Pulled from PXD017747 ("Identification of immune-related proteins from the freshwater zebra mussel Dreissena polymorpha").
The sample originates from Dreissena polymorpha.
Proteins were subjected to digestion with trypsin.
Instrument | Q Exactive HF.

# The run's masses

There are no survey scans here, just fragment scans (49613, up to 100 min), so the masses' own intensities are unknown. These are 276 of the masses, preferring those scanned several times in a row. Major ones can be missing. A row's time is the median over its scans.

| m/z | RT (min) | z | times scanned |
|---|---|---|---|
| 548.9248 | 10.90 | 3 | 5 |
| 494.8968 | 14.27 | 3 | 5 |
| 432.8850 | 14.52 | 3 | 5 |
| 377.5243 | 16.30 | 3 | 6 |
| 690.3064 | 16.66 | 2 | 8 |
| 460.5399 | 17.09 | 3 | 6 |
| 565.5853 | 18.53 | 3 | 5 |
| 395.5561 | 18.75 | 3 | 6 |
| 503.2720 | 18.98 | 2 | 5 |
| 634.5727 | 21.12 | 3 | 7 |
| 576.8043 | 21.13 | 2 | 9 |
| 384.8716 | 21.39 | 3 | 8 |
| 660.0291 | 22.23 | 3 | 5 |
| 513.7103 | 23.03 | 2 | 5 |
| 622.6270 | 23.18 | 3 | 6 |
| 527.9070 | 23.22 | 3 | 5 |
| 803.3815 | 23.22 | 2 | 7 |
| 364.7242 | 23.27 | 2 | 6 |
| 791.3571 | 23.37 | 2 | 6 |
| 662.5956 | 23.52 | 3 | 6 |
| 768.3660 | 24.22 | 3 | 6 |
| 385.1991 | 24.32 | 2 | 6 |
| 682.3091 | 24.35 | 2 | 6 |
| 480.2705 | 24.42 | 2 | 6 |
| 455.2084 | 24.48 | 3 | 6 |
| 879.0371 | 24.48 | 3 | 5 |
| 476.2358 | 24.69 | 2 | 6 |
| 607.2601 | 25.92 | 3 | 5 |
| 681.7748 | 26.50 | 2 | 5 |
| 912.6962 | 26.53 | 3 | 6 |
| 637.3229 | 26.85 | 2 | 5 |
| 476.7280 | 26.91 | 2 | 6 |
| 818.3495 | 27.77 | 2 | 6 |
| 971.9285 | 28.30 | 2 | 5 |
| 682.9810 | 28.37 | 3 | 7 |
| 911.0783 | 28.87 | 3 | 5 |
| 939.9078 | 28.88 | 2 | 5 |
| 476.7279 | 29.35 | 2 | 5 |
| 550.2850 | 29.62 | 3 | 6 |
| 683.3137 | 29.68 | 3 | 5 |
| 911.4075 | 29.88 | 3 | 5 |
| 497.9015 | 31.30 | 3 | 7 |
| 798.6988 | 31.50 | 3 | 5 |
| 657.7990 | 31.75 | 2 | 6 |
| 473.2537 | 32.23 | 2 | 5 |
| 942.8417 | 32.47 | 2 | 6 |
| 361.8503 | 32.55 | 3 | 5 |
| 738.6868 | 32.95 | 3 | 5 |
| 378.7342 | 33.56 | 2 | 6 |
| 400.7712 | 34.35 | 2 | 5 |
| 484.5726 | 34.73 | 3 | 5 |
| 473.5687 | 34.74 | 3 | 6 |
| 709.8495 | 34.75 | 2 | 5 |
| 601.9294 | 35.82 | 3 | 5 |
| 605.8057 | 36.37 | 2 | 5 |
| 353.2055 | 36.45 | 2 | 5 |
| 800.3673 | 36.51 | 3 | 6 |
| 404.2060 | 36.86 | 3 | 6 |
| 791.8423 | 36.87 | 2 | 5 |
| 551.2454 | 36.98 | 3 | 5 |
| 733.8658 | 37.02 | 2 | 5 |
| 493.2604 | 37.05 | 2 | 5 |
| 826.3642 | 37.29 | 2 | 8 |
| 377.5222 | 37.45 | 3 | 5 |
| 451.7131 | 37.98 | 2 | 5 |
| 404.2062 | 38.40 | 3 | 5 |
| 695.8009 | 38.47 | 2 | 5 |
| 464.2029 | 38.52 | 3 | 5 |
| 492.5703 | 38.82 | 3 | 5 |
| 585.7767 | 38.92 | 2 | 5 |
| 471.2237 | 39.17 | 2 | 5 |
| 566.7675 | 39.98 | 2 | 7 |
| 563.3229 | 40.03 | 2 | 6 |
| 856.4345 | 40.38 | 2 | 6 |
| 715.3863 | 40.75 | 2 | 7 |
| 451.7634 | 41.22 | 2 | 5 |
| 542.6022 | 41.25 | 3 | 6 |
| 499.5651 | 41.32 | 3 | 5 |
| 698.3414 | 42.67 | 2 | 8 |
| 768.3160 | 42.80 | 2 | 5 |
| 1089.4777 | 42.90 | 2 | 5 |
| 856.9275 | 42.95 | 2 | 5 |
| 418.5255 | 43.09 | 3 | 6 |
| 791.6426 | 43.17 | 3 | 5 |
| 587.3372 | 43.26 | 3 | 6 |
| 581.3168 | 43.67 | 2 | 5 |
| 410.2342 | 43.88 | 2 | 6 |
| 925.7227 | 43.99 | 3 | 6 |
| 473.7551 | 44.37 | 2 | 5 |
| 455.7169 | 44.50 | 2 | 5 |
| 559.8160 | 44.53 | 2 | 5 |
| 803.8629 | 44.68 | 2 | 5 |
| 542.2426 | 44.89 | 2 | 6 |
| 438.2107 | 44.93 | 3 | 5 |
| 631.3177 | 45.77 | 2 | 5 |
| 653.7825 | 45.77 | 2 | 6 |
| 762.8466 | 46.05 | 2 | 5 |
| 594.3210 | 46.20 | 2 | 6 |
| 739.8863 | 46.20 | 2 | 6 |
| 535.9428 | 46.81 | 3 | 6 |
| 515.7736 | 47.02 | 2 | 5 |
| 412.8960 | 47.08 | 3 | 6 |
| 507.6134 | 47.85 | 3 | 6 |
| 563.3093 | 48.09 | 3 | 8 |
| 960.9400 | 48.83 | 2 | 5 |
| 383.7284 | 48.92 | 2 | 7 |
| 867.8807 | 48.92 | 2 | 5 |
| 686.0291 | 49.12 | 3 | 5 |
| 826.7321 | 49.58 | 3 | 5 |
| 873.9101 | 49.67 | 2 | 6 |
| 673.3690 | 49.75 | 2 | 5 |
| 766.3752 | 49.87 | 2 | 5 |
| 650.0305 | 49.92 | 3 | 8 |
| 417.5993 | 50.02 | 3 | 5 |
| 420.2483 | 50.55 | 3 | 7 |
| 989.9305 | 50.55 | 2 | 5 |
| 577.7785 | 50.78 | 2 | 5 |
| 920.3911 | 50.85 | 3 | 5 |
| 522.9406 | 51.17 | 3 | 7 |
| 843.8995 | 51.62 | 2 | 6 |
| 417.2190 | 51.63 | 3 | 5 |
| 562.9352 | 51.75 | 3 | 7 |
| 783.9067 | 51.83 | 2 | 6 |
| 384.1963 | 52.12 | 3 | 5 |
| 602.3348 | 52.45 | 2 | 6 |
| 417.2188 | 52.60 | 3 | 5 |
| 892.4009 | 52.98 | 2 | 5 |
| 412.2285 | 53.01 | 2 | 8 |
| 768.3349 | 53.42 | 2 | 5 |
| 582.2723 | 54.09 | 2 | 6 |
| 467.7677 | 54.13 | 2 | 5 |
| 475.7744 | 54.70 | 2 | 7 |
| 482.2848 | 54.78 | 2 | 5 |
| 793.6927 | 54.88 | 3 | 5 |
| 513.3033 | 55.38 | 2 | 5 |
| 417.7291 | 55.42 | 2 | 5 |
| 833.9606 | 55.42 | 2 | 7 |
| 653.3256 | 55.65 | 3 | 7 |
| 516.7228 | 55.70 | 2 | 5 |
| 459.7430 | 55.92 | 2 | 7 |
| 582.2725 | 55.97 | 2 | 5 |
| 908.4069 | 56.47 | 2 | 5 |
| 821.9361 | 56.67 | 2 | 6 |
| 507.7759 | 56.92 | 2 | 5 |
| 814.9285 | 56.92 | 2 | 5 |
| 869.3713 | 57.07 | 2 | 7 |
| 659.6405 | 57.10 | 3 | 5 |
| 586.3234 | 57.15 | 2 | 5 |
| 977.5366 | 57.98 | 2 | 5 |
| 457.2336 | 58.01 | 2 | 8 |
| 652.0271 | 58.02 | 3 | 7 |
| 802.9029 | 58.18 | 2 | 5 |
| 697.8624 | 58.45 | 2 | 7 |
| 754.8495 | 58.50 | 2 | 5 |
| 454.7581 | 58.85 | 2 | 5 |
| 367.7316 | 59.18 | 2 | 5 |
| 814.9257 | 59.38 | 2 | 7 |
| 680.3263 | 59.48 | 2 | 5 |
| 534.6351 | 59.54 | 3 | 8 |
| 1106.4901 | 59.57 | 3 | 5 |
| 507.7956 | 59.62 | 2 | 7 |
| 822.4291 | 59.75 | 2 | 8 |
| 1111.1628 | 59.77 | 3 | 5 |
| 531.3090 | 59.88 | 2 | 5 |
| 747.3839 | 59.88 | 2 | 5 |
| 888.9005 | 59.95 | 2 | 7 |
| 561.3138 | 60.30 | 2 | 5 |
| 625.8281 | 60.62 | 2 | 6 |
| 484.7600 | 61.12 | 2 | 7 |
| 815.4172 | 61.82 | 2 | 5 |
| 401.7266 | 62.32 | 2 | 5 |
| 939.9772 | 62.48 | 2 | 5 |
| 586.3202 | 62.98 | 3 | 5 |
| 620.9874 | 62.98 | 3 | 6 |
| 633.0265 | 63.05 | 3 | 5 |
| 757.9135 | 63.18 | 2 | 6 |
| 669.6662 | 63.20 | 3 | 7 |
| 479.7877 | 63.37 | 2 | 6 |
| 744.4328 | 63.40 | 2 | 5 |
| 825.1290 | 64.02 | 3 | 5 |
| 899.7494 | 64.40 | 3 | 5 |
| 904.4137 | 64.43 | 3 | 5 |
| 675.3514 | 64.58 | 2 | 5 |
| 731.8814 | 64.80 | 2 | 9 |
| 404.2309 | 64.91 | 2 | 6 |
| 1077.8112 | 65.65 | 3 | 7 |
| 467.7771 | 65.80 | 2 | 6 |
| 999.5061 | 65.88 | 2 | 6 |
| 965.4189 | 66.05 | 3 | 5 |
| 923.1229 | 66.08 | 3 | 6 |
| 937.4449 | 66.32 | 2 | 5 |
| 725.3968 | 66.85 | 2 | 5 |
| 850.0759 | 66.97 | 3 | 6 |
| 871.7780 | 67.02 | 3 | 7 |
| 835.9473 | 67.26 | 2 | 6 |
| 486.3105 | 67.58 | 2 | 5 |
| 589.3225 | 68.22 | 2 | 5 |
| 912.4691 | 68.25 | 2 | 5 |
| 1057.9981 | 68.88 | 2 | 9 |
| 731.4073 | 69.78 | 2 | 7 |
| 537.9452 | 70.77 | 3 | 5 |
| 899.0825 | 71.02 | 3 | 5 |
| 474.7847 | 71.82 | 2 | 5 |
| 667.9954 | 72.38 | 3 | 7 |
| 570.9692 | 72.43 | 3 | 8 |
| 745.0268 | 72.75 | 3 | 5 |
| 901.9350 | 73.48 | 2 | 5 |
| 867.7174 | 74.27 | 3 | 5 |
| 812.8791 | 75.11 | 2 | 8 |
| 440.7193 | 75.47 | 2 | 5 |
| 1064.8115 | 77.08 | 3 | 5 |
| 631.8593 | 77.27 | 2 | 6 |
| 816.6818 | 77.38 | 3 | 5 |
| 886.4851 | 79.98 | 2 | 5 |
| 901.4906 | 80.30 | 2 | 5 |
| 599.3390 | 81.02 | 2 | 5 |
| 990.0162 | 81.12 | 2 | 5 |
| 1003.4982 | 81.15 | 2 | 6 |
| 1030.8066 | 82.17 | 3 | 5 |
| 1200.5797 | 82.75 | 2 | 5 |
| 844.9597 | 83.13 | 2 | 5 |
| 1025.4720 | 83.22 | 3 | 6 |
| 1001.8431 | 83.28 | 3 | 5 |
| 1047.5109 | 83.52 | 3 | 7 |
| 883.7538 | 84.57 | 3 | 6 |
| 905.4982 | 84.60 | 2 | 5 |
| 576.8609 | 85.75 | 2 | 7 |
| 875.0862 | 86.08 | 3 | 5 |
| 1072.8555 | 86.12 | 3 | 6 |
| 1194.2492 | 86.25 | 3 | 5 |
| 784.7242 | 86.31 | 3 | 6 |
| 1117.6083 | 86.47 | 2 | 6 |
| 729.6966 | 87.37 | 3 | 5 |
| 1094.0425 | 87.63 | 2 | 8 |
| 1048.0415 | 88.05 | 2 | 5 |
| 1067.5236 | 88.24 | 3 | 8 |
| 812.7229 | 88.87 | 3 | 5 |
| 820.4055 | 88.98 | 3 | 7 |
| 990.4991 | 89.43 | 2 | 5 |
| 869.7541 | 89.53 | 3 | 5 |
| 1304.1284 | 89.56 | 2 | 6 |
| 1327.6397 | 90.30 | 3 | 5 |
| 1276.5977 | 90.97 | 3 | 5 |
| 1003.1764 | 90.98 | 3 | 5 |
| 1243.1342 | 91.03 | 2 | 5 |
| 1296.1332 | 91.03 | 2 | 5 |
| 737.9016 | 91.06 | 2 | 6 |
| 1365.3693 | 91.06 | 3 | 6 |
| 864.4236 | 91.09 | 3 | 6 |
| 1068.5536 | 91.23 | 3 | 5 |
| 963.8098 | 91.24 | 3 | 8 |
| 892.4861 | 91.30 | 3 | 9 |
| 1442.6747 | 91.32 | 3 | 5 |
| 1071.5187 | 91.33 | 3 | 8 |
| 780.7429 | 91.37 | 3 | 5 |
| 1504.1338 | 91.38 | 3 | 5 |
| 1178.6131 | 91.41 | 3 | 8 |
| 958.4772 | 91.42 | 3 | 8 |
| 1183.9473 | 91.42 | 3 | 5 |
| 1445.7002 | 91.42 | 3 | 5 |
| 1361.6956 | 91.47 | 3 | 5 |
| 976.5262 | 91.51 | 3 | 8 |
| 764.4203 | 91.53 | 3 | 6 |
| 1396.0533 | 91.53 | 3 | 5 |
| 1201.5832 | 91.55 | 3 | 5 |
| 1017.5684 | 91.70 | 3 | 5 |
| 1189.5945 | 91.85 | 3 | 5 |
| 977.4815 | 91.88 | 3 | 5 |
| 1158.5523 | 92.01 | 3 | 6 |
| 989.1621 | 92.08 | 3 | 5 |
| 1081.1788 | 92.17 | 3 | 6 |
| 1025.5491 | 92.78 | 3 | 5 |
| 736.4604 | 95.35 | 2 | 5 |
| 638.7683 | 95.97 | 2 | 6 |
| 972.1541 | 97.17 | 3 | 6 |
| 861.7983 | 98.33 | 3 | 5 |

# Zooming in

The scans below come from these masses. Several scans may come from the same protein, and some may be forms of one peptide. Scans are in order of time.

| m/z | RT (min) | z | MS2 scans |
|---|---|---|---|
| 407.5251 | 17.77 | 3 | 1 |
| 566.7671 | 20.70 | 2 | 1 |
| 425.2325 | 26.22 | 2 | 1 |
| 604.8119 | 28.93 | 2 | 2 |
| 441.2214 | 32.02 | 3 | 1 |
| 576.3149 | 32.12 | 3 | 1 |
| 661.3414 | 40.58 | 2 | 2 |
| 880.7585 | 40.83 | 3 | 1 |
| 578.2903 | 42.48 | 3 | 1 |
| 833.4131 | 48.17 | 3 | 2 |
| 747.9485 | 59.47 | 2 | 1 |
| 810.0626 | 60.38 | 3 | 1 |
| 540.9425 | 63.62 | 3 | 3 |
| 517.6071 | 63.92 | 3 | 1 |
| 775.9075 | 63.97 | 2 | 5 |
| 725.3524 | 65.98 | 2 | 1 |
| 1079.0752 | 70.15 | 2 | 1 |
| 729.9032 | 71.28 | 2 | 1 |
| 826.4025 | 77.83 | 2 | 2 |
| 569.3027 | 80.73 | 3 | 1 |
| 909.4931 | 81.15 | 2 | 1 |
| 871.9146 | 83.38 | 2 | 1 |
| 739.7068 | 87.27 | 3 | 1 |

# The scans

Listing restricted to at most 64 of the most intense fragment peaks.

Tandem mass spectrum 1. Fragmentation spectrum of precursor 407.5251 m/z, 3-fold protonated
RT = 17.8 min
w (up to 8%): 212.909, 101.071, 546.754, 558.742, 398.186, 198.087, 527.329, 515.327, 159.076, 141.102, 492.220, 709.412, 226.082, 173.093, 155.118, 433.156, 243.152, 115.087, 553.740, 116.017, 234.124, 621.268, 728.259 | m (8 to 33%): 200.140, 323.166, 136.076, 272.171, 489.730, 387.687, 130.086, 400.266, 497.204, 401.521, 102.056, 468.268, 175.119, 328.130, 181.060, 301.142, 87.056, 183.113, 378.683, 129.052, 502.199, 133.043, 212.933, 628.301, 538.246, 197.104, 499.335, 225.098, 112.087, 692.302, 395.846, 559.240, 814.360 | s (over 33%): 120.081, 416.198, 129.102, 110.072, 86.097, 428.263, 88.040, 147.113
Potential peptides: {"QNFGEC(cam)GRPR": "near certain, 99%"}
Source protein: alpha-mannosidase (DPMN_035724, A0A9D4M9P2)
Peak assignments: 175.12 (y1), 272.17 (y2), 243.15 (y4 2+), 323.17 (y5 2+), 387.69 (y6 2+), 416.20 (y7 2+), 489.73 (y8 2+), 546.75 (y9 2+), 468.27 (y4-NH3), 628.30 (y5-NH3), 378.68 (y6-H2O 2+), 814.36 (y7-NH3), 225.10 (b2-H2O), 226.08 (b2-NH3), 101.07 (a1), 401.52 (precursor-H2O 3+), 87.06 (imm N), 102.06 (imm E), 112.09 (imm R-NH3), 120.08 (imm F), 133.04 (imm C(cam))

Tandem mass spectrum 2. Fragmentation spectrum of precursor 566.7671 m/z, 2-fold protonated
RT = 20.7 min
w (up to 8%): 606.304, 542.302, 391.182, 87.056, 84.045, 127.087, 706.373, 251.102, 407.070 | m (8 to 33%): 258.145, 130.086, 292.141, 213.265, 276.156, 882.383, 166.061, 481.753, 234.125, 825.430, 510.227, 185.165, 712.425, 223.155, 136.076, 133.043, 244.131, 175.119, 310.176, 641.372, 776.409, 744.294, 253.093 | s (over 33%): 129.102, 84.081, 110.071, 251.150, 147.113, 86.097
Potential peptides: {"LHDYNVDEK": "near certain, 99%"}
Source protein: alpha-mannosidase (DPMN_035724, A0A9D4M9P2)
Peak assignments: 147.11 (y1), 276.16 (y2), 391.18 (y3), 882.38 (y7), 510.23 (y8 2+), 251.15 (b2), 129.10 (y1-H2O), 130.09 (y1-NH3), 258.15 (y2-H2O), 223.16 (a2), 253.09 (internal-HD), 84.05 (imm E-H2O), 84.08 (imm K-NH3), 86.10 (imm L/I), 87.06 (imm N), 110.07 (imm H), 136.08 (imm Y)

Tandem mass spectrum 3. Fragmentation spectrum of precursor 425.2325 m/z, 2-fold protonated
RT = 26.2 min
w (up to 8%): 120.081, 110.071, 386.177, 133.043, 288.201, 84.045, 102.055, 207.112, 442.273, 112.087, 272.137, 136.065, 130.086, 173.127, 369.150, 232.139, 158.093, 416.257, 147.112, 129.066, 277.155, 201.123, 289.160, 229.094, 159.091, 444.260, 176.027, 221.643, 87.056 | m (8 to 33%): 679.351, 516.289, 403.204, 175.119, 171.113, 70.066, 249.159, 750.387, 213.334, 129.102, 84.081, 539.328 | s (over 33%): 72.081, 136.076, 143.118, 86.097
Potential peptides: {"VAYINNR": "near certain, 99%"}
Source protein: Calsyntenin C-terminal domain-containing protein (DPMN_047792, A0A9D4DAD5)
Peak assignments: 175.12 (y1), 289.16 (y2), 403.20 (y3), 516.29 (y4), 679.35 (y5), 750.39 (y6), 171.11 (b2), 158.09 (y1-NH3), 272.14 (y2-NH3), 386.18 (y3-NH3), 143.12 (a2), 229.09 (internal-NN), 249.16 (internal-YI-CO), 277.16 (internal-YI), 72.08 (imm V), 86.10 (imm L/I), 87.06 (imm N), 112.09 (imm R-NH3), 136.08 (imm Y)

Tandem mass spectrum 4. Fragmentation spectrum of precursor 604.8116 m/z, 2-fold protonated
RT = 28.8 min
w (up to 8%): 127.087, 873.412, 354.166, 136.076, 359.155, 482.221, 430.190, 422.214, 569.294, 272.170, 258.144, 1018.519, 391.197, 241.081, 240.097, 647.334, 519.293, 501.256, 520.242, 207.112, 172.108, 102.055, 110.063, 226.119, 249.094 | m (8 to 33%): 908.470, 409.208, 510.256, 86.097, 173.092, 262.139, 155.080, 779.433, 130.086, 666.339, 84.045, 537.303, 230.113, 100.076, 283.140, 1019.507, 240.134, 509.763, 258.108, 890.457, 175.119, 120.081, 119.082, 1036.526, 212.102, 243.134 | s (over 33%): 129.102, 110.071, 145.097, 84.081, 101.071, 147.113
Potential peptides: {"ATQELEKFDK": "near certain, 99%"}
Source protein: Thymosin beta (DPMN_113171, A0A9D4KH13)
Peak assignments: 147.11 (y1), 262.14 (y2), 409.21 (y3), 537.30 (y4), 666.34 (y5), 779.43 (y6), 908.47 (y7), 1036.53 (y8), 569.29 (y9 2+), 173.09 (b2), 430.19 (b4), 129.10 (y1-H2O), 130.09 (y1-NH3), 391.20 (y3-H2O), 519.29 (y4-H2O), 890.46 (y7-H2O), 1018.52 (y8-H2O), 1019.51 (y8-NH3), 509.76 (y8-H2O 2+), 510.26 (y8-NH3 2+), 155.08 (b2-H2O), 283.14 (b3-H2O), 145.10 (a2), 212.10 (internal-TQ-H2O), 230.11 (internal-TQ), 240.10 (internal-QE-H2O), 240.13 (internal-EK-H2O), 243.13 (internal-EL), 258.11 (internal-QE), 258.14 (internal-EK), 359.16 (internal-TQE), 520.24 (internal-EKFD), 84.05 (imm E-H2O), 84.08 (imm K-NH3), 86.10 (imm L/I), 101.07 (imm Q), 102.06 (imm E), 120.08 (imm F)

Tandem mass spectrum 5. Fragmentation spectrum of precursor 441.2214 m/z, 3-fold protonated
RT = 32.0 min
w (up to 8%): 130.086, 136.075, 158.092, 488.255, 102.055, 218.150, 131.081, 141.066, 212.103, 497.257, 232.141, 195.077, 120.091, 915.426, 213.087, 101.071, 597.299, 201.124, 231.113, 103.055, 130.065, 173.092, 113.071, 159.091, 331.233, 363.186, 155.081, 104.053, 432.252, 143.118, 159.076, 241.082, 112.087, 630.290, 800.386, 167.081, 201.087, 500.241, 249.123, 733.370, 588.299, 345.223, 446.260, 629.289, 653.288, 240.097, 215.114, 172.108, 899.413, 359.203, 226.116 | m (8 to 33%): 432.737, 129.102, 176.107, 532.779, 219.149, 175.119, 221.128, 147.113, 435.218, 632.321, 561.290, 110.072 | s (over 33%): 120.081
Potential peptides: {"QEAEFRESIGR": "near certain, 99%"}
Source protein: Thymosin beta (DPMN_113171, A0A9D4KH13)
Peak assignments: 175.12 (y1), 232.14 (y2), 345.22 (y3), 432.25 (y4), 561.29 (y5), 359.20 (y6 2+), 432.74 (y7 2+), 497.26 (y8 2+), 532.78 (y9 2+), 597.30 (y10 2+), 158.09 (y1-NH3), 215.11 (y2-NH3), 488.26 (y8-H2O 2+), 588.30 (y10-H2O 2+), 240.10 (b2-H2O), 241.08 (b2-NH3), 101.07 (a1), 435.22 (precursor-H2O 3+), 173.09 (internal-EA-CO), 201.09 (internal-EA), 201.12 (internal-SI), 102.06 (imm E), 112.09 (imm R-NH3), 120.08 (imm F)

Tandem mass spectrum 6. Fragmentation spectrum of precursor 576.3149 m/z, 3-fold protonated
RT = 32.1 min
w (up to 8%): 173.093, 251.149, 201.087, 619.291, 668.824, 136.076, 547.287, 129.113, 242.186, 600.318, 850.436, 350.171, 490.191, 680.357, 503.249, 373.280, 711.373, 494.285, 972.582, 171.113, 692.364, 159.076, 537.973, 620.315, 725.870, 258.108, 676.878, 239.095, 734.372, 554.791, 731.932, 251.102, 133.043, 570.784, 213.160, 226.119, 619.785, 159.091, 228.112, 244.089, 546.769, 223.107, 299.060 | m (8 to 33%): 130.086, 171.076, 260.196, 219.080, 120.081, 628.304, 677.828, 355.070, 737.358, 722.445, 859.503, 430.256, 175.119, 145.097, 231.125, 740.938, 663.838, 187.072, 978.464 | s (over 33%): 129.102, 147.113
Potential peptides: {"DMKDKHLHSYVILK": "near certain, 99%"}
Source protein: ADF-H domain-containing protein (DPMN_051335, A0A9D4CIT1)
Peak assignments: 147.11 (y1), 260.20 (y2), 373.28 (y3), 722.45 (y6), 859.50 (y7), 430.26 (y7 2+), 972.58 (y8), 740.94 (y12 2+), 537.97 (y13 3+), 490.19 (b4), 503.25 (b8 2+), 546.77 (b9 2+), 628.30 (b10 2+), 677.83 (b11 2+), 734.37 (b12 2+), 129.10 (y1-H2O), 130.09 (y1-NH3), 242.19 (y2-H2O), 731.93 (y12-H2O 2+), 619.29 (b10-H2O 2+), 619.79 (b10-NH3 2+), 668.82 (b11-H2O 2+), 219.08 (a2), 213.16 (internal-VI), 223.11 (internal-SY-CO), 251.10 (internal-SY), 251.15 (internal-HL), 350.17 (internal-SYV), 136.08 (imm Y)

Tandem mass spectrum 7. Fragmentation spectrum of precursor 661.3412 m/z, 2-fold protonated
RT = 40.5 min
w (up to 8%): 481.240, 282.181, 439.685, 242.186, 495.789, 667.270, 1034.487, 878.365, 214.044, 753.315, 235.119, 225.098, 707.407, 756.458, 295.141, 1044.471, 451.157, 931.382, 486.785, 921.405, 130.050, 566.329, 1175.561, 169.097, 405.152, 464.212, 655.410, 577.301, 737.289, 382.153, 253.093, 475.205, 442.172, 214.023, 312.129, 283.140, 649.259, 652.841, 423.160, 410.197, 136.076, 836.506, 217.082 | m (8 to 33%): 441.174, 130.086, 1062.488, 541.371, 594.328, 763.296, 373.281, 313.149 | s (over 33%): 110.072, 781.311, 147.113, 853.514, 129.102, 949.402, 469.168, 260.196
Potential peptides: {"(ac)-SSDHPTNPALLK": "near certain, 99%"}
Source protein: Thymosin beta (DPMN_113171, A0A9D4KH13)
Peak assignments: 147.11 (y1), 260.20 (y2), 373.28 (y3), 541.37 (y5), 655.41 (y6), 756.46 (y7), 853.51 (y8), 495.79 (y9 2+), 130.05 (b1), 217.08 (b2), 469.17 (b4), 667.27 (b6), 781.31 (b7), 878.37 (b8), 439.69 (b8 2+), 949.40 (b9), 475.21 (b9 2+), 1062.49 (b10), 1175.56 (b11), 129.10 (y1-H2O), 130.09 (y1-NH3), 242.19 (y2-H2O), 486.79 (y9-H2O 2+), 451.16 (b4-H2O), 649.26 (b6-H2O), 763.30 (b7-H2O), 382.15 (b7-H2O 2+), 931.38 (b9-H2O), 1044.47 (b10-H2O), 441.17 (a4), 753.32 (a7), 921.41 (a9), 1034.49 (a10), 169.10 (internal-PA), 225.10 (internal-DH-CO), 235.12 (internal-HP), 253.09 (internal-DH), 282.18 (internal-PAL), 283.14 (internal-NPA), 295.14 (internal-PTN-H2O), 313.15 (internal-PTN), 481.24 (internal-PTNPA), 594.33 (internal-PTNPAL), 110.07 (imm H)

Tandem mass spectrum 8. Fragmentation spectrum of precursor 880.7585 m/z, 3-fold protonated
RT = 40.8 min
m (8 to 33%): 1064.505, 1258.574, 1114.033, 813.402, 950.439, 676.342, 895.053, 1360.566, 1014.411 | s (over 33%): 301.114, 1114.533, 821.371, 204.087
Potential peptides: {"GDQIVLDEKGPKDDETSHEVLC(cam)R": "very likely, 90%"}
Source protein: ADF-H domain-containing protein (DPMN_051335, A0A9D4CIT1)
Peak assignments: 676.34 (y5), 813.40 (y6), 1360.57 (y11), 950.44 (y16 2+), 1064.51 (y18 2+), 1114.03 (y19 2+), 301.11 (b3)

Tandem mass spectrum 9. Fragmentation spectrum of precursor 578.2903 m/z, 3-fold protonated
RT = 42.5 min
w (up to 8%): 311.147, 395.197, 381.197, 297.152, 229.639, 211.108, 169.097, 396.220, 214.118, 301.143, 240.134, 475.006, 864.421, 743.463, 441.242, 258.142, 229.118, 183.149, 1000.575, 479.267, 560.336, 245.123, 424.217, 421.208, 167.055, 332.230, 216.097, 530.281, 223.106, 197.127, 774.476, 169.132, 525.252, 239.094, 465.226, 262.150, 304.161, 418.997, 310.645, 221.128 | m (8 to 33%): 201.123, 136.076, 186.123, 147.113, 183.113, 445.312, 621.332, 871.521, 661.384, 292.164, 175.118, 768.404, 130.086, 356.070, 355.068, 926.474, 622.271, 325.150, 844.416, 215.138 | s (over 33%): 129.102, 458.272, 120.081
Potential peptides: {"QPRPC(cam)PAGTFYPVSR": "near certain, 99%"}
Source protein: Sortilin-related receptor (DPMN_031557, A0A9D4RJF5)
Peak assignments: 175.12 (y1), 262.15 (y2), 458.27 (y4), 229.64 (y4 2+), 621.33 (y5), 768.40 (y6), 926.47 (y8), 479.27 (b4), 864.42 (b8), 245.12 (y2-NH3), 441.24 (y4-NH3), 221.13 (y4-NH3 2+), 622.27 (b5-NH3), 311.15 (b5-H2O 2+), 395.20 (b7-H2O 2+), 120.08 (imm F), 136.08 (imm Y)

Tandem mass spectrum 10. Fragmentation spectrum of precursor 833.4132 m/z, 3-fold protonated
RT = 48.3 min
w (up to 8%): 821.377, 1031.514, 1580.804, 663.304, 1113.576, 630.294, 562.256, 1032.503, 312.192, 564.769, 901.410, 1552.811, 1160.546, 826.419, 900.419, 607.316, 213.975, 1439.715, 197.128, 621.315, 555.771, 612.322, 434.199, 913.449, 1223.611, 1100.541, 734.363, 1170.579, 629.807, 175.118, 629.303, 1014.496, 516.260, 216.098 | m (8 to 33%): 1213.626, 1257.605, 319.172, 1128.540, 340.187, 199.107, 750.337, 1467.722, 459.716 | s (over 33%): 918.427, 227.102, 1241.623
Potential peptides: {"AGSGSGGRPVSTGGLPEIPASTGADSGR": "likely, 75%"}
Peak assignments: 175.12 (y1), 319.17 (y3), 434.20 (y4), 562.26 (y6), 663.30 (y7), 750.34 (y8), 821.38 (y9), 918.43 (y10), 459.72 (y10 2+), 1031.51 (y11), 516.26 (y11 2+), 1160.55 (y12), 1257.61 (y13), 629.30 (y13 2+), 216.10 (b3), 630.29 (b8), 826.42 (b10), 913.45 (b11), 1014.50 (b12), 1128.54 (b14), 564.77 (b14 2+), 1241.62 (b15), 621.32 (b15 2+), 1467.72 (b17), 734.36 (b17 2+), 1580.80 (b18), 900.42 (y10-H2O), 901.41 (y10-NH3), 555.77 (b14-H2O 2+), 1223.61 (b15-H2O), 1100.54 (a14), 1213.63 (a15), 1439.72 (a17), 1552.81 (a18), 197.13 (internal-PV), 199.11 (internal-PE-CO), 227.10 (internal-PE), 340.19 (internal-LPE), 629.81 (y13 2+ isotope)

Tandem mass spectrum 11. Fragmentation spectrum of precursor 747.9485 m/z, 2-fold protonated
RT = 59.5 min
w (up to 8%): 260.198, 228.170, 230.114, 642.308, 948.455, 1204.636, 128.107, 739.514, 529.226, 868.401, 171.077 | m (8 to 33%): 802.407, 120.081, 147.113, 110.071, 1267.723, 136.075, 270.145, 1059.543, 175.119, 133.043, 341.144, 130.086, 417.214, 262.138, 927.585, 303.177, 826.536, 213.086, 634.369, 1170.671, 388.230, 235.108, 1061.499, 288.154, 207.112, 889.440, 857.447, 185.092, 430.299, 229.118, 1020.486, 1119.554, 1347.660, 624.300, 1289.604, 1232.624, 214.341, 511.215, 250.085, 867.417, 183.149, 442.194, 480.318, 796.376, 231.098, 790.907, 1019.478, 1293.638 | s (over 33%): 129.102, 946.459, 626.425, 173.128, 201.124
Potential peptides: {"KVPDQTSIPVGLLK": "near certain, 99%"}
Source protein: EF-hand domain-containing protein (DPMN_034142, A0A9D4M6Z6)
Peak assignments: 147.11 (y1), 260.20 (y2), 430.30 (y4), 626.43 (y6), 739.51 (y7), 826.54 (y8), 927.59 (y9), 1170.67 (y11), 1267.72 (y12), 634.37 (y12 2+), 228.17 (b2), 129.10 (y1-H2O), 130.09 (y1-NH3), 341.14 (internal-PDQ), 442.19 (internal-PDQT), 480.32 (internal-PVGLL), 529.23 (internal-PDQTS), 642.31 (internal-PDQTSI)
Likely interfering peptide: SISFIGSPTTDNVR, charge 2, m/z 747.38; its peaks: 175.12 (y1), 201.12 (b2), 288.15 (b3), 388.23 (y3), 802.41 (y7), 889.44 (y8), 946.46 (y9), 1059.54 (y10), 1293.64 (y12)

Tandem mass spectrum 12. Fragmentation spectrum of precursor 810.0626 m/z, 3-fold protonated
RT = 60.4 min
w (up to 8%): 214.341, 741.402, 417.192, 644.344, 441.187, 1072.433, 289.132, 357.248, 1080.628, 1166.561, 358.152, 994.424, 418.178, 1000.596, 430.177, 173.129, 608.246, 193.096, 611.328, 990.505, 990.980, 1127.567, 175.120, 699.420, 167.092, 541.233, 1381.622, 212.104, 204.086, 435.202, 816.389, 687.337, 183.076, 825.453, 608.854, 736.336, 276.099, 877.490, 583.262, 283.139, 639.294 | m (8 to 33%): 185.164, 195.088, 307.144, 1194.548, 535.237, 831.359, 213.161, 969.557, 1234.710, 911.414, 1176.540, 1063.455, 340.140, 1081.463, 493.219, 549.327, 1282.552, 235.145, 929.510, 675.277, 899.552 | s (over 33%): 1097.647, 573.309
Potential peptides: {"VLFSADGDKLVENQTGNGFQC(cam)K isolated at M+1": "very likely, 90%"}
Source protein: Cytosolic fatty-acid binding proteins domain-containing protein (DPMN_011595, A0A9D4N6F4)
Peak assignments: 307.14 (y2), 435.20 (y3), 639.29 (y5), 911.41 (y8), 1282.55 (y11), 1381.62 (y12), 213.16 (b2), 289.13 (y2-H2O), 417.19 (y3-H2O), 418.18 (y3-NH3), 185.16 (a2)

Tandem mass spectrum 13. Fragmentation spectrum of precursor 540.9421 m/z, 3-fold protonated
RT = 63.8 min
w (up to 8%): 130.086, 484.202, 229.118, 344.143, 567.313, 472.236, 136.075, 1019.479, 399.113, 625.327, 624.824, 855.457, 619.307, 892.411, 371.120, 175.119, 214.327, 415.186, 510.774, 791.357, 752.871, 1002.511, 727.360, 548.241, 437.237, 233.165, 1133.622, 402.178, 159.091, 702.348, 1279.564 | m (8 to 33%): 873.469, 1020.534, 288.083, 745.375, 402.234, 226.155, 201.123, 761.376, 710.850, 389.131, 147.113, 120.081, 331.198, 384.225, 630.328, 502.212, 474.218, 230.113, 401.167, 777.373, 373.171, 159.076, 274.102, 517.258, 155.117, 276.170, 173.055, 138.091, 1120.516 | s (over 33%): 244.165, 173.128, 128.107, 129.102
Potential peptides: {"VTGDDLFKDIDASPK": "likely, 75%"}
Peak assignments: 147.11 (y1), 244.17 (y2), 331.20 (y3), 402.23 (y4), 517.26 (y5), 745.38 (y7), 873.47 (y8), 437.24 (y8 2+), 1020.53 (y9), 510.77 (y9 2+), 1133.62 (y10), 567.31 (y10 2+), 624.82 (y11 2+), 710.85 (y13 2+), 761.38 (y14 2+), 201.12 (b2), 373.17 (b4), 129.10 (y1-H2O), 130.09 (y1-NH3), 226.16 (y2-H2O), 384.23 (y4-H2O), 727.36 (y7-H2O), 855.46 (y8-H2O), 173.13 (a2), 159.08 (internal-TG), 173.06 (internal-GD), 229.12 (internal-DL), 274.10 (internal-TGD), 276.17 (internal-FK), 288.08 (internal-GDD), 344.14 (internal-DDL), 389.13 (internal-TGDD), 401.17 (internal-GDDL), 415.19 (internal-DIDA), 472.24 (internal-KDID), 120.08 (imm F), 625.33 (y11 2+ isotope)

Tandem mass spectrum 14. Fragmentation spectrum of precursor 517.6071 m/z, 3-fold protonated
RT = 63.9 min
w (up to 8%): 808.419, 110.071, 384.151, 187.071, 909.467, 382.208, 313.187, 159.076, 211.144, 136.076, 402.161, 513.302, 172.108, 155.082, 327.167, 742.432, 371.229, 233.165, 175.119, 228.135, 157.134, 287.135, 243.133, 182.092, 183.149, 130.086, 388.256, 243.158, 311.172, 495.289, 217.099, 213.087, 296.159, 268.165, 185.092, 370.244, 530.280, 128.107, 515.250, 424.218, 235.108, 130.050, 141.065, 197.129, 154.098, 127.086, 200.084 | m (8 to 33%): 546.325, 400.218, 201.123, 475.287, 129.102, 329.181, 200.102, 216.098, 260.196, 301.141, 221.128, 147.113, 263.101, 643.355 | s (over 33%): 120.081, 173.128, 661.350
Potential peptides: {"TVQAIETFDASQLK": "near certain, 99%"}
Source protein: Thymosin beta (DPMN_113171, A0A9D4KH13)
Peak assignments: 147.11 (y1), 260.20 (y2), 388.26 (y3), 475.29 (y4), 546.33 (y5), 661.35 (y6), 808.42 (y7), 909.47 (y8), 201.12 (b2), 329.18 (b3), 400.22 (b4), 513.30 (b5), 129.10 (y1-H2O), 130.09 (y1-NH3), 370.24 (y3-H2O), 371.23 (y3-NH3), 311.17 (b3-H2O), 382.21 (b4-H2O), 495.29 (b5-H2O), 173.13 (a2), 141.07 (internal-AS-H2O), 159.08 (internal-AS), 172.11 (internal-QA-CO), 187.07 (internal-DA), 200.10 (internal-QA), 216.10 (internal-SQ), 228.14 (internal-VQ), 235.11 (internal-FD-CO), 243.13 (internal-IE), 263.10 (internal-FD), 287.14 (internal-ASQ), 313.19 (internal-QAI), 402.16 (internal-DASQ), 120.08 (imm F)

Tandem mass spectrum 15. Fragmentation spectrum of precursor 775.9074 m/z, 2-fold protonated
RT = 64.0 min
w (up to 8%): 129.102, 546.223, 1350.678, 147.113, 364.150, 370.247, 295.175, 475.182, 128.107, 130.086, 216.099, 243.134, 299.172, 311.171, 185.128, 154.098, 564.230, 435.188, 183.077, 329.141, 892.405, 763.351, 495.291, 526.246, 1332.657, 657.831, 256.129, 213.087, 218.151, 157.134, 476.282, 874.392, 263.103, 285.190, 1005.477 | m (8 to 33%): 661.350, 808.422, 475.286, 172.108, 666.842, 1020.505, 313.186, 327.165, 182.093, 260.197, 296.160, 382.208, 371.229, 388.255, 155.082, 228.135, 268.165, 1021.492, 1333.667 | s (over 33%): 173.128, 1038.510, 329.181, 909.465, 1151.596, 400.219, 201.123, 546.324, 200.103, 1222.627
The same neutral mass as scan 14, in a different charge state and at about the same time. Recurring here: that scan's y1, y2, y3, y4, y5, y6, y7 and y8.
Potential peptides: {"TVQAIETFDASQLK": "near certain, 99%"}
Source protein: Thymosin beta (DPMN_113171, A0A9D4KH13)
Peak assignments: 147.11 (y1), 260.20 (y2), 388.26 (y3), 475.29 (y4), 546.32 (y5), 661.35 (y6), 808.42 (y7), 909.47 (y8), 1038.51 (y9), 1151.60 (y10), 1222.63 (y11), 1350.68 (y12), 201.12 (b2), 329.18 (b3), 400.22 (b4), 129.10 (y1-H2O), 130.09 (y1-NH3), 370.25 (y3-H2O), 371.23 (y3-NH3), 1020.51 (y9-H2O), 1021.49 (y9-NH3), 1333.67 (y12-NH3), 666.84 (y12-H2O 2+), 311.17 (b3-H2O), 382.21 (b4-H2O), 495.29 (b5-H2O), 173.13 (a2), 157.13 (internal-AI-CO), 172.11 (internal-QA-CO), 185.13 (internal-AI), 200.10 (internal-QA), 216.10 (internal-SQ), 228.14 (internal-VQ), 243.13 (internal-IE), 263.10 (internal-FD), 299.17 (internal-VQA), 313.19 (internal-QAI), 364.15 (internal-TFD), 435.19 (internal-TFDA)

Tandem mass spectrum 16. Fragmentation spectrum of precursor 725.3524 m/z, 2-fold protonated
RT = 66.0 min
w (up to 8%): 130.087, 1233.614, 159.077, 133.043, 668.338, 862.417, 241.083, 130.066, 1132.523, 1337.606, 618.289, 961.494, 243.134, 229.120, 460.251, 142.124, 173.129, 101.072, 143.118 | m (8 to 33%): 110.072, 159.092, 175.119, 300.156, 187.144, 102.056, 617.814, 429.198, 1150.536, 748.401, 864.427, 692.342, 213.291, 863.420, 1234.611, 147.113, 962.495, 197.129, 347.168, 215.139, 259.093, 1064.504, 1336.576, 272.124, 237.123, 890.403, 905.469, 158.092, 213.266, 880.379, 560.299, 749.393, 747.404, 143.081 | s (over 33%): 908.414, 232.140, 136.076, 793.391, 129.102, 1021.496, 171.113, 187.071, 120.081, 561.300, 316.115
Potential peptides: {"LGEELDTMTLDGR": "very likely, 90%"}
Source protein: Cytosolic fatty-acid binding proteins domain-containing protein (DPMN_011595, A0A9D4N6F4)
Peak assignments: 175.12 (y1), 232.14 (y2), 347.17 (y3), 460.25 (y4), 561.30 (y5), 692.34 (y6), 793.39 (y7), 908.41 (y8), 1021.50 (y9), 1150.54 (y10), 171.11 (b2), 300.16 (b3), 429.20 (b4), 158.09 (y1-NH3), 890.40 (y8-H2O), 1132.52 (y10-H2O), 143.12 (a2), 159.08 (internal-GE-CO), 187.07 (internal-GE), 187.14 (internal-TL-CO), 197.13 (internal-TL-H2O), 215.14 (internal-TL), 229.12 (internal-LD), 241.08 (internal-EE-H2O), 243.13 (internal-EL), 259.09 (internal-EE), 316.12 (internal-GEE), 102.06 (imm E)

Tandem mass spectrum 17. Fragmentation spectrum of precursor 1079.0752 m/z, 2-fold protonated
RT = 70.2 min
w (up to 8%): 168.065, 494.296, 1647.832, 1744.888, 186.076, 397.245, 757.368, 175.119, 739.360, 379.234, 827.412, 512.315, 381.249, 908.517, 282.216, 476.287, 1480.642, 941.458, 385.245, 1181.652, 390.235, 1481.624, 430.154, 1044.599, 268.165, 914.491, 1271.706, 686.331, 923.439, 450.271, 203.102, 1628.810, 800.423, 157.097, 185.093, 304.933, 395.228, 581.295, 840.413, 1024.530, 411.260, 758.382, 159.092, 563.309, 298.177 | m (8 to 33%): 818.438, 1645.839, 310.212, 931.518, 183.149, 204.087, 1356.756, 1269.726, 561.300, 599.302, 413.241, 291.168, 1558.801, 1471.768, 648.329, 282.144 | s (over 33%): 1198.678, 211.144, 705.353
Potential peptides: {"TTPLVSSDSAPGIIIGSGNVGSK": "near certain, 99%"}
Source protein: Sortilin-related receptor (DPMN_031557, A0A9D4RJF5)
Peak assignments: 291.17 (y3), 390.24 (y4), 561.30 (y6), 648.33 (y7), 705.35 (y8), 818.44 (y9), 931.52 (y10), 1044.60 (y11), 1198.68 (y13), 1269.73 (y14), 1356.76 (y15), 1471.77 (y16), 1558.80 (y17), 1645.84 (y18), 1744.89 (y19), 203.10 (b2), 413.24 (b4), 512.32 (b5), 800.42 (y9-H2O), 914.49 (y10-NH3), 1181.65 (y13-NH3), 1628.81 (y18-NH3), 185.09 (b2-H2O), 282.14 (b3-H2O), 395.23 (b4-H2O), 494.30 (b5-H2O), 941.46 (b10-H2O), 385.25 (a4), 157.10 (internal-VG), 183.15 (internal-PL-CO), 211.14 (internal-PL), 268.17 (internal-PGI), 310.21 (internal-PLV), 381.25 (internal-PGII), 397.25 (internal-PLVS), 411.26 (internal-TPLV), 599.30 (internal-PLVSSD)

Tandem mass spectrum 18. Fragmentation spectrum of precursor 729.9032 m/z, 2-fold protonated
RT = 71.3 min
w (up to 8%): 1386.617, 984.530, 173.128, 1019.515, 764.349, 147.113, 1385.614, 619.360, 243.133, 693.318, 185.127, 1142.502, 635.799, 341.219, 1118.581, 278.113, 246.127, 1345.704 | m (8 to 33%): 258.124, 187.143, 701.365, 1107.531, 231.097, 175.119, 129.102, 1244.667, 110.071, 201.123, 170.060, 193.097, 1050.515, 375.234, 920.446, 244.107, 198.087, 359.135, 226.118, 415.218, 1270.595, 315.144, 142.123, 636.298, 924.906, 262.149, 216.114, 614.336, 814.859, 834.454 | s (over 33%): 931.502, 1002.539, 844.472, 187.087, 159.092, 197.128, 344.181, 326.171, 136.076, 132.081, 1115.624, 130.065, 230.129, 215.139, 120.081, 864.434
Potential peptides: {"ITELASPQMILSR": "near certain, 99%"}
Source protein: EF-hand domain-containing protein (DPMN_034142, A0A9D4M6Z6)
Peak assignments: 175.12 (y1), 262.15 (y2), 375.23 (y3), 619.36 (y5), 844.47 (y7), 931.50 (y8), 1002.54 (y9), 1115.62 (y10), 1244.67 (y11), 1345.70 (y12), 215.14 (b2), 344.18 (b3), 984.53 (y9-H2O), 197.13 (b2-H2O), 326.17 (b3-H2O), 187.14 (a2), 173.13 (internal-LS-CO), 185.13 (internal-LA), 201.12 (internal-LS), 226.12 (internal-PQ), 231.10 (internal-TE), 243.13 (internal-EL), 415.22 (internal-TELA)

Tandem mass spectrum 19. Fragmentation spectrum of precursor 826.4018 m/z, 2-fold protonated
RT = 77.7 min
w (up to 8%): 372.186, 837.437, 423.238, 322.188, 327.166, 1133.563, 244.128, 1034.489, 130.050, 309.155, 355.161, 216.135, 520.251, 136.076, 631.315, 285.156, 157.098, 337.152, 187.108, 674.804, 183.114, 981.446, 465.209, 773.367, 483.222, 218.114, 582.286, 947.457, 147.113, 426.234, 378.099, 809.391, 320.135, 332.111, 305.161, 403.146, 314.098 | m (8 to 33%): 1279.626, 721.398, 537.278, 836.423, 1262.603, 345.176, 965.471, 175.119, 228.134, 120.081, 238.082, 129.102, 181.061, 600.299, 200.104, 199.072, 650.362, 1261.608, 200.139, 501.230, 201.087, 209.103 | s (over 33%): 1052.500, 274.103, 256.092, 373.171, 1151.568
Potential peptides: {"(ac)-SSGVQVSEDAINTFR": "near certain, 99%"}
Source protein: ADF-H domain-containing protein (DPMN_051335, A0A9D4CIT1)
Peak assignments: 175.12 (y1), 322.19 (y2), 423.24 (y3), 537.28 (y4), 650.36 (y5), 721.40 (y6), 836.42 (y7), 965.47 (y8), 1052.50 (y9), 1151.57 (y10), 1279.63 (y11), 130.05 (b1), 274.10 (b3), 373.17 (b4), 501.23 (b5), 600.30 (b6), 305.16 (y2-NH3), 520.25 (y4-NH3), 947.46 (y8-H2O), 1034.49 (y9-H2O), 1133.56 (y10-H2O), 1261.61 (y11-H2O), 1262.60 (y11-NH3), 631.32 (y11-H2O 2+), 199.07 (b2-H2O), 256.09 (b3-H2O), 355.16 (b4-H2O), 483.22 (b5-H2O), 582.29 (b6-H2O), 345.18 (a4), 129.10 (internal-GV-CO), 157.10 (internal-GV), 187.11 (internal-VS), 200.14 (internal-VQ-CO), 228.13 (internal-VQ), 244.13 (internal-SGV), 285.16 (internal-GVQ), 314.10 (internal-SED-H2O), 332.11 (internal-SED), 372.19 (internal-SGVQ), 403.15 (internal-SEDA), 120.08 (imm F)

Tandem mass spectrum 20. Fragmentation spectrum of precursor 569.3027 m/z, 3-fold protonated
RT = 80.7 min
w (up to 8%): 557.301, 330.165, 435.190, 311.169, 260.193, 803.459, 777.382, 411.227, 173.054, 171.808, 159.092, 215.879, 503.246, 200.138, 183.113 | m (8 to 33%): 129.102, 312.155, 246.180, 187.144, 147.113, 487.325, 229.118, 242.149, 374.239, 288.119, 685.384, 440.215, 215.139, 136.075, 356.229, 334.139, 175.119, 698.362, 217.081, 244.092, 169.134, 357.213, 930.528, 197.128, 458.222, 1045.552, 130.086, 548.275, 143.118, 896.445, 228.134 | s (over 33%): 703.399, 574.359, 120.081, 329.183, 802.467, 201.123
Potential peptides: {"LTDAFLDGAVESLQVK": "near certain, 99%"}
Source protein: SRCR domain-containing protein (DPMN_153633, A0A9D4FLX2)
Peak assignments: 147.11 (y1), 246.18 (y2), 374.24 (y3), 487.33 (y4), 574.36 (y5), 703.40 (y6), 802.47 (y7), 930.53 (y9), 1045.55 (y10), 215.14 (b2), 330.17 (b3), 548.28 (b5), 129.10 (y1-H2O), 130.09 (y1-NH3), 356.23 (y3-H2O), 357.21 (y3-NH3), 685.38 (y6-H2O), 197.13 (b2-H2O), 312.16 (b3-H2O), 187.14 (a2), 173.05 (internal-DG), 183.11 (internal-SL-H2O), 200.14 (internal-QV-CO), 201.12 (internal-SL), 217.08 (internal-TD), 228.13 (internal-QV), 229.12 (internal-LD), 242.15 (internal-LQ), 244.09 (internal-DGA), 288.12 (internal-TDA), 311.17 (internal-SLQ-H2O), 329.18 (internal-SLQ), 334.14 (internal-DAF), 435.19 (internal-TDAF), 458.22 (internal-ESLQ), 120.08 (imm F)

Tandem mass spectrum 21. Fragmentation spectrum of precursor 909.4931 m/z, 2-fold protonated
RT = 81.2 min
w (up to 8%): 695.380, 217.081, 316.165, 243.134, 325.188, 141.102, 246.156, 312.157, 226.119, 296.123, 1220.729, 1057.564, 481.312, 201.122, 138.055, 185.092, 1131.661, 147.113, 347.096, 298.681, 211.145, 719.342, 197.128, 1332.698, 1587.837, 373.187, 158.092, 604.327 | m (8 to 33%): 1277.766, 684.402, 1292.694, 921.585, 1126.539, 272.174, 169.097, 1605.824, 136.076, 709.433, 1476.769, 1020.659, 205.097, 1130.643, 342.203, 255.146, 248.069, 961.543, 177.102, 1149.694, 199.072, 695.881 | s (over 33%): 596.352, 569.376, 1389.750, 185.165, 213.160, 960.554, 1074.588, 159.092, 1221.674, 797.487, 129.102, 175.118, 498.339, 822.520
Potential peptides: {"VIESPAFNYLDAPIIR": "near certain, 99%"}
Source protein: Pyruvate dehydrogenase E1 component subunit beta (DPMN_000470, A0A9D4MHE8)
Peak assignments: 175.12 (y1), 498.34 (y4), 569.38 (y5), 684.40 (y6), 797.49 (y7), 960.55 (y8), 1074.59 (y9), 1221.67 (y10), 1292.69 (y11), 1389.75 (y12), 695.38 (y12 2+), 1476.77 (y13), 1605.82 (y14), 213.16 (b2), 342.20 (b3), 158.09 (y1-NH3), 481.31 (y4-NH3), 1057.56 (y9-NH3), 185.17 (a2), 141.10 (internal-PA-CO), 169.10 (internal-PA), 185.09 (internal-SP), 199.07 (internal-ES-H2O), 211.15 (internal-PI), 217.08 (internal-ES), 243.13 (internal-IE), 316.17 (internal-PAF), 136.08 (imm Y), 695.88 (y12 2+ isotope)

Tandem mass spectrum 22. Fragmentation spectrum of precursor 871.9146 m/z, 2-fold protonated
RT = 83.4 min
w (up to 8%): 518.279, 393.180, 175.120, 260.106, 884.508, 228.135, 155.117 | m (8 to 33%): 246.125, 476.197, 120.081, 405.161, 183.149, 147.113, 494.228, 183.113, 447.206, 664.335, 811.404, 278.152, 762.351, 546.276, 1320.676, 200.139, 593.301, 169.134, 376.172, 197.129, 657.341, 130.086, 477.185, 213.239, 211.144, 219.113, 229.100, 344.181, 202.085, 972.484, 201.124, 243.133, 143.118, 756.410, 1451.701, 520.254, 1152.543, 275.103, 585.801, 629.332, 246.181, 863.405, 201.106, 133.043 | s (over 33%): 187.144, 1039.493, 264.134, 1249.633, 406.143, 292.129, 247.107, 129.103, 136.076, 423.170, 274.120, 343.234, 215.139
Potential peptides: {"QYMAPLPMFAVTDMK": "very likely, 90%"}
Source protein: alpha-mannosidase (DPMN_035724, A0A9D4M9P2)
Peak assignments: 147.11 (y1), 278.15 (y2), 393.18 (y3), 494.23 (y4), 593.30 (y5), 664.34 (y6), 811.40 (y7), 1039.49 (y9), 520.25 (y9 2+), 1320.68 (y12), 1451.70 (y13), 292.13 (b2), 423.17 (b3), 129.10 (y1-H2O), 130.09 (y1-NH3), 274.12 (b2-H2O), 275.10 (b2-NH3), 405.16 (b3-H2O), 406.14 (b3-NH3), 476.20 (b4-H2O), 477.19 (b4-NH3), 264.13 (a2), 863.41 (precursor-NH3 2+), 183.11 (internal-VT-H2O), 183.15 (internal-PL-CO), 201.11 (internal-PM-CO), 201.12 (internal-VT), 211.14 (internal-PL), 219.11 (internal-FA), 229.10 (internal-PM), 376.17 (internal-PMF), 447.21 (internal-PMFA), 546.28 (internal-PMFAV), 657.34 (internal-PLPMFA), 120.08 (imm F), 136.08 (imm Y)

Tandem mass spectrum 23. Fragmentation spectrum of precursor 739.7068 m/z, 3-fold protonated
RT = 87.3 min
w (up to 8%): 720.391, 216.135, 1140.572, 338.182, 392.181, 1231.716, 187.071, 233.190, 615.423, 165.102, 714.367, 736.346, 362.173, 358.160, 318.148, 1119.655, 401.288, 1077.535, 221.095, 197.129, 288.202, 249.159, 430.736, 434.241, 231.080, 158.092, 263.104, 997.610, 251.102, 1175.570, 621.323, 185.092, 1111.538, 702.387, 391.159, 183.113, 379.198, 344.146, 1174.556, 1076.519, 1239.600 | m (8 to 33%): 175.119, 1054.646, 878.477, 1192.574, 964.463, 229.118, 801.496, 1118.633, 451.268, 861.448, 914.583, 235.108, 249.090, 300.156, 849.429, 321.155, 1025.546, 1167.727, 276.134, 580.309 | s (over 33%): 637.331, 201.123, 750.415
Potential peptides: {"DLYSKLEDLDFQIGELYR": "near certain, 99%"}
Source protein: Cytosolic purine 5'-nucleotidase (DPMN_164379, A0A9D4IW24)
Peak assignments: 175.12 (y1), 338.18 (y2), 451.27 (y3), 580.31 (y4), 637.33 (y5), 750.42 (y6), 878.48 (y7), 1025.55 (y8), 1140.57 (y9), 229.12 (b2), 392.18 (b3), 720.39 (b6), 849.43 (b7), 964.46 (b8), 1077.54 (b9), 1192.57 (b10), 158.09 (y1-NH3), 321.16 (y2-NH3), 434.24 (y3-NH3), 861.45 (y7-NH3), 430.74 (y7-H2O 2+), 702.39 (b6-H2O), 1174.56 (b10-H2O), 201.12 (a2), 187.07 (internal-GE), 216.14 (internal-SK), 235.11 (internal-DF-CO), 251.10 (internal-YS), 263.10 (internal-DF), 276.13 (internal-FQ), 300.16 (internal-IGE), 344.15 (internal-DLD), 358.16 (internal-LED), 379.20 (internal-YSK), 391.16 (internal-DFQ)

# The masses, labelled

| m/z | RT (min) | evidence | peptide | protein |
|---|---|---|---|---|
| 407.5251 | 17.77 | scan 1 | QNFGEC(cam)GRPR | alpha-mannosidase (A0A9D4M9P2) |
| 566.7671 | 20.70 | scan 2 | LHDYNVDEK | alpha-mannosidase (A0A9D4M9P2) |
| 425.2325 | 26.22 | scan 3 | VAYINNR | Calsyntenin C-terminal domain-containing protein (A0A9D4DAD5) |
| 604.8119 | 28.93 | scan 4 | ATQELEKFDK | Thymosin beta (A0A9D4KH13) |
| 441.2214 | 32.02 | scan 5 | QEAEFRESIGR | Thymosin beta (A0A9D4KH13) |
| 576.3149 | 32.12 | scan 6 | DMKDKHLHSYVILK | ADF-H domain-containing protein (A0A9D4CIT1) |
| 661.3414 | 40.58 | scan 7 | (ac)-SSDHPTNPALLK | Thymosin beta (A0A9D4KH13) |
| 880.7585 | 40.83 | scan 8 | GDQIVLDEKGPKDDETSHEVLC(cam)R | ADF-H domain-containing protein (A0A9D4CIT1) |
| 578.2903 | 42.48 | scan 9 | QPRPC(cam)PAGTFYPVSR | Sortilin-related receptor (A0A9D4RJF5) |
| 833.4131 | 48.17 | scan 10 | AGSGSGGRPVSTGGLPEIPASTGADSGR (uncertain) | - |
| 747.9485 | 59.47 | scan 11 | KVPDQTSIPVGLLK | EF-hand domain-containing protein (A0A9D4M6Z6) |
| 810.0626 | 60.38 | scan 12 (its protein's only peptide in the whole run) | VLFSADGDKLVENQTGNGFQC(cam)K isolated at M+1 | Cytosolic fatty-acid binding proteins domain-containing protein (A0A9D4N6F4) (rests on one peptide) |
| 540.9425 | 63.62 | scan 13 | VTGDDLFKDIDASPK (uncertain) | - |
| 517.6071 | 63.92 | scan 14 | TVQAIETFDASQLK | Thymosin beta (A0A9D4KH13) |
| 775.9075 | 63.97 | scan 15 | TVQAIETFDASQLK | Thymosin beta (A0A9D4KH13) |
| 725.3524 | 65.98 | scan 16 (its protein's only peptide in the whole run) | LGEELDTMTLDGR | Cytosolic fatty-acid binding proteins domain-containing protein (A0A9D4N6F4) (rests on one peptide) |
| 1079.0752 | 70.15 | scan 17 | TTPLVSSDSAPGIIIGSGNVGSK | Sortilin-related receptor (A0A9D4RJF5) |
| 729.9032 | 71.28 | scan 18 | ITELASPQMILSR | EF-hand domain-containing protein (A0A9D4M6Z6) |
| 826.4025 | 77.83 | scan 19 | (ac)-SSGVQVSEDAINTFR | ADF-H domain-containing protein (A0A9D4CIT1) |
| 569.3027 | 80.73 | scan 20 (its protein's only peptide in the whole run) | LTDAFLDGAVESLQVK | SRCR domain-containing protein (A0A9D4FLX2) (rests on one peptide) |
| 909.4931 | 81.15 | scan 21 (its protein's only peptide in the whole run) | VIESPAFNYLDAPIIR | Pyruvate dehydrogenase E1 component subunit beta (A0A9D4MHE8) (rests on one peptide) |
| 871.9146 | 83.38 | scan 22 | QYMAPLPMFAVTDMK | alpha-mannosidase (A0A9D4M9P2) |
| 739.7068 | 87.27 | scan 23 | DLYSKLEDLDFQIGELYR | Cytosolic purine 5'-nucleotidase (A0A9D4IW24) |

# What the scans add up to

- Scans 1, 2 and 22: 3 peptides of alpha-mannosidase (DPMN_035724, A0A9D4M9P2). These scans cover residues 474-483, 577-585 and 1169-1183 of its 1342 residues.
- Scans 4, 5, 7, 14 and 15: 4 peptides of Thymosin beta (DPMN_113171, A0A9D4KH13). These scans cover residues 2-13, 43-56, 75-84 and 109-119 of its 182 residues.
- Scans 6, 8 and 19: 3 peptides of ADF-H domain-containing protein (DPMN_051335, A0A9D4CIT1). These scans cover residues 2-30 and 35-57 of its 144 residues.
- Scans 9 and 17: 2 peptides of Sortilin-related receptor (DPMN_031557, A0A9D4RJF5). These scans cover residues 484-506 and 713-727 of its 1642 residues.
- Scans 11 and 18: 2 peptides of EF-hand domain-containing protein (DPMN_034142, A0A9D4M6Z6). These scans cover residues 112-125 and 363-375 of its 558 residues.
- Scans 12 and 16: 2 peptides of Cytosolic fatty-acid binding proteins domain-containing protein (DPMN_011595, A0A9D4N6F4). These scans cover residues 71-83 and 87-108 of its 136 residues.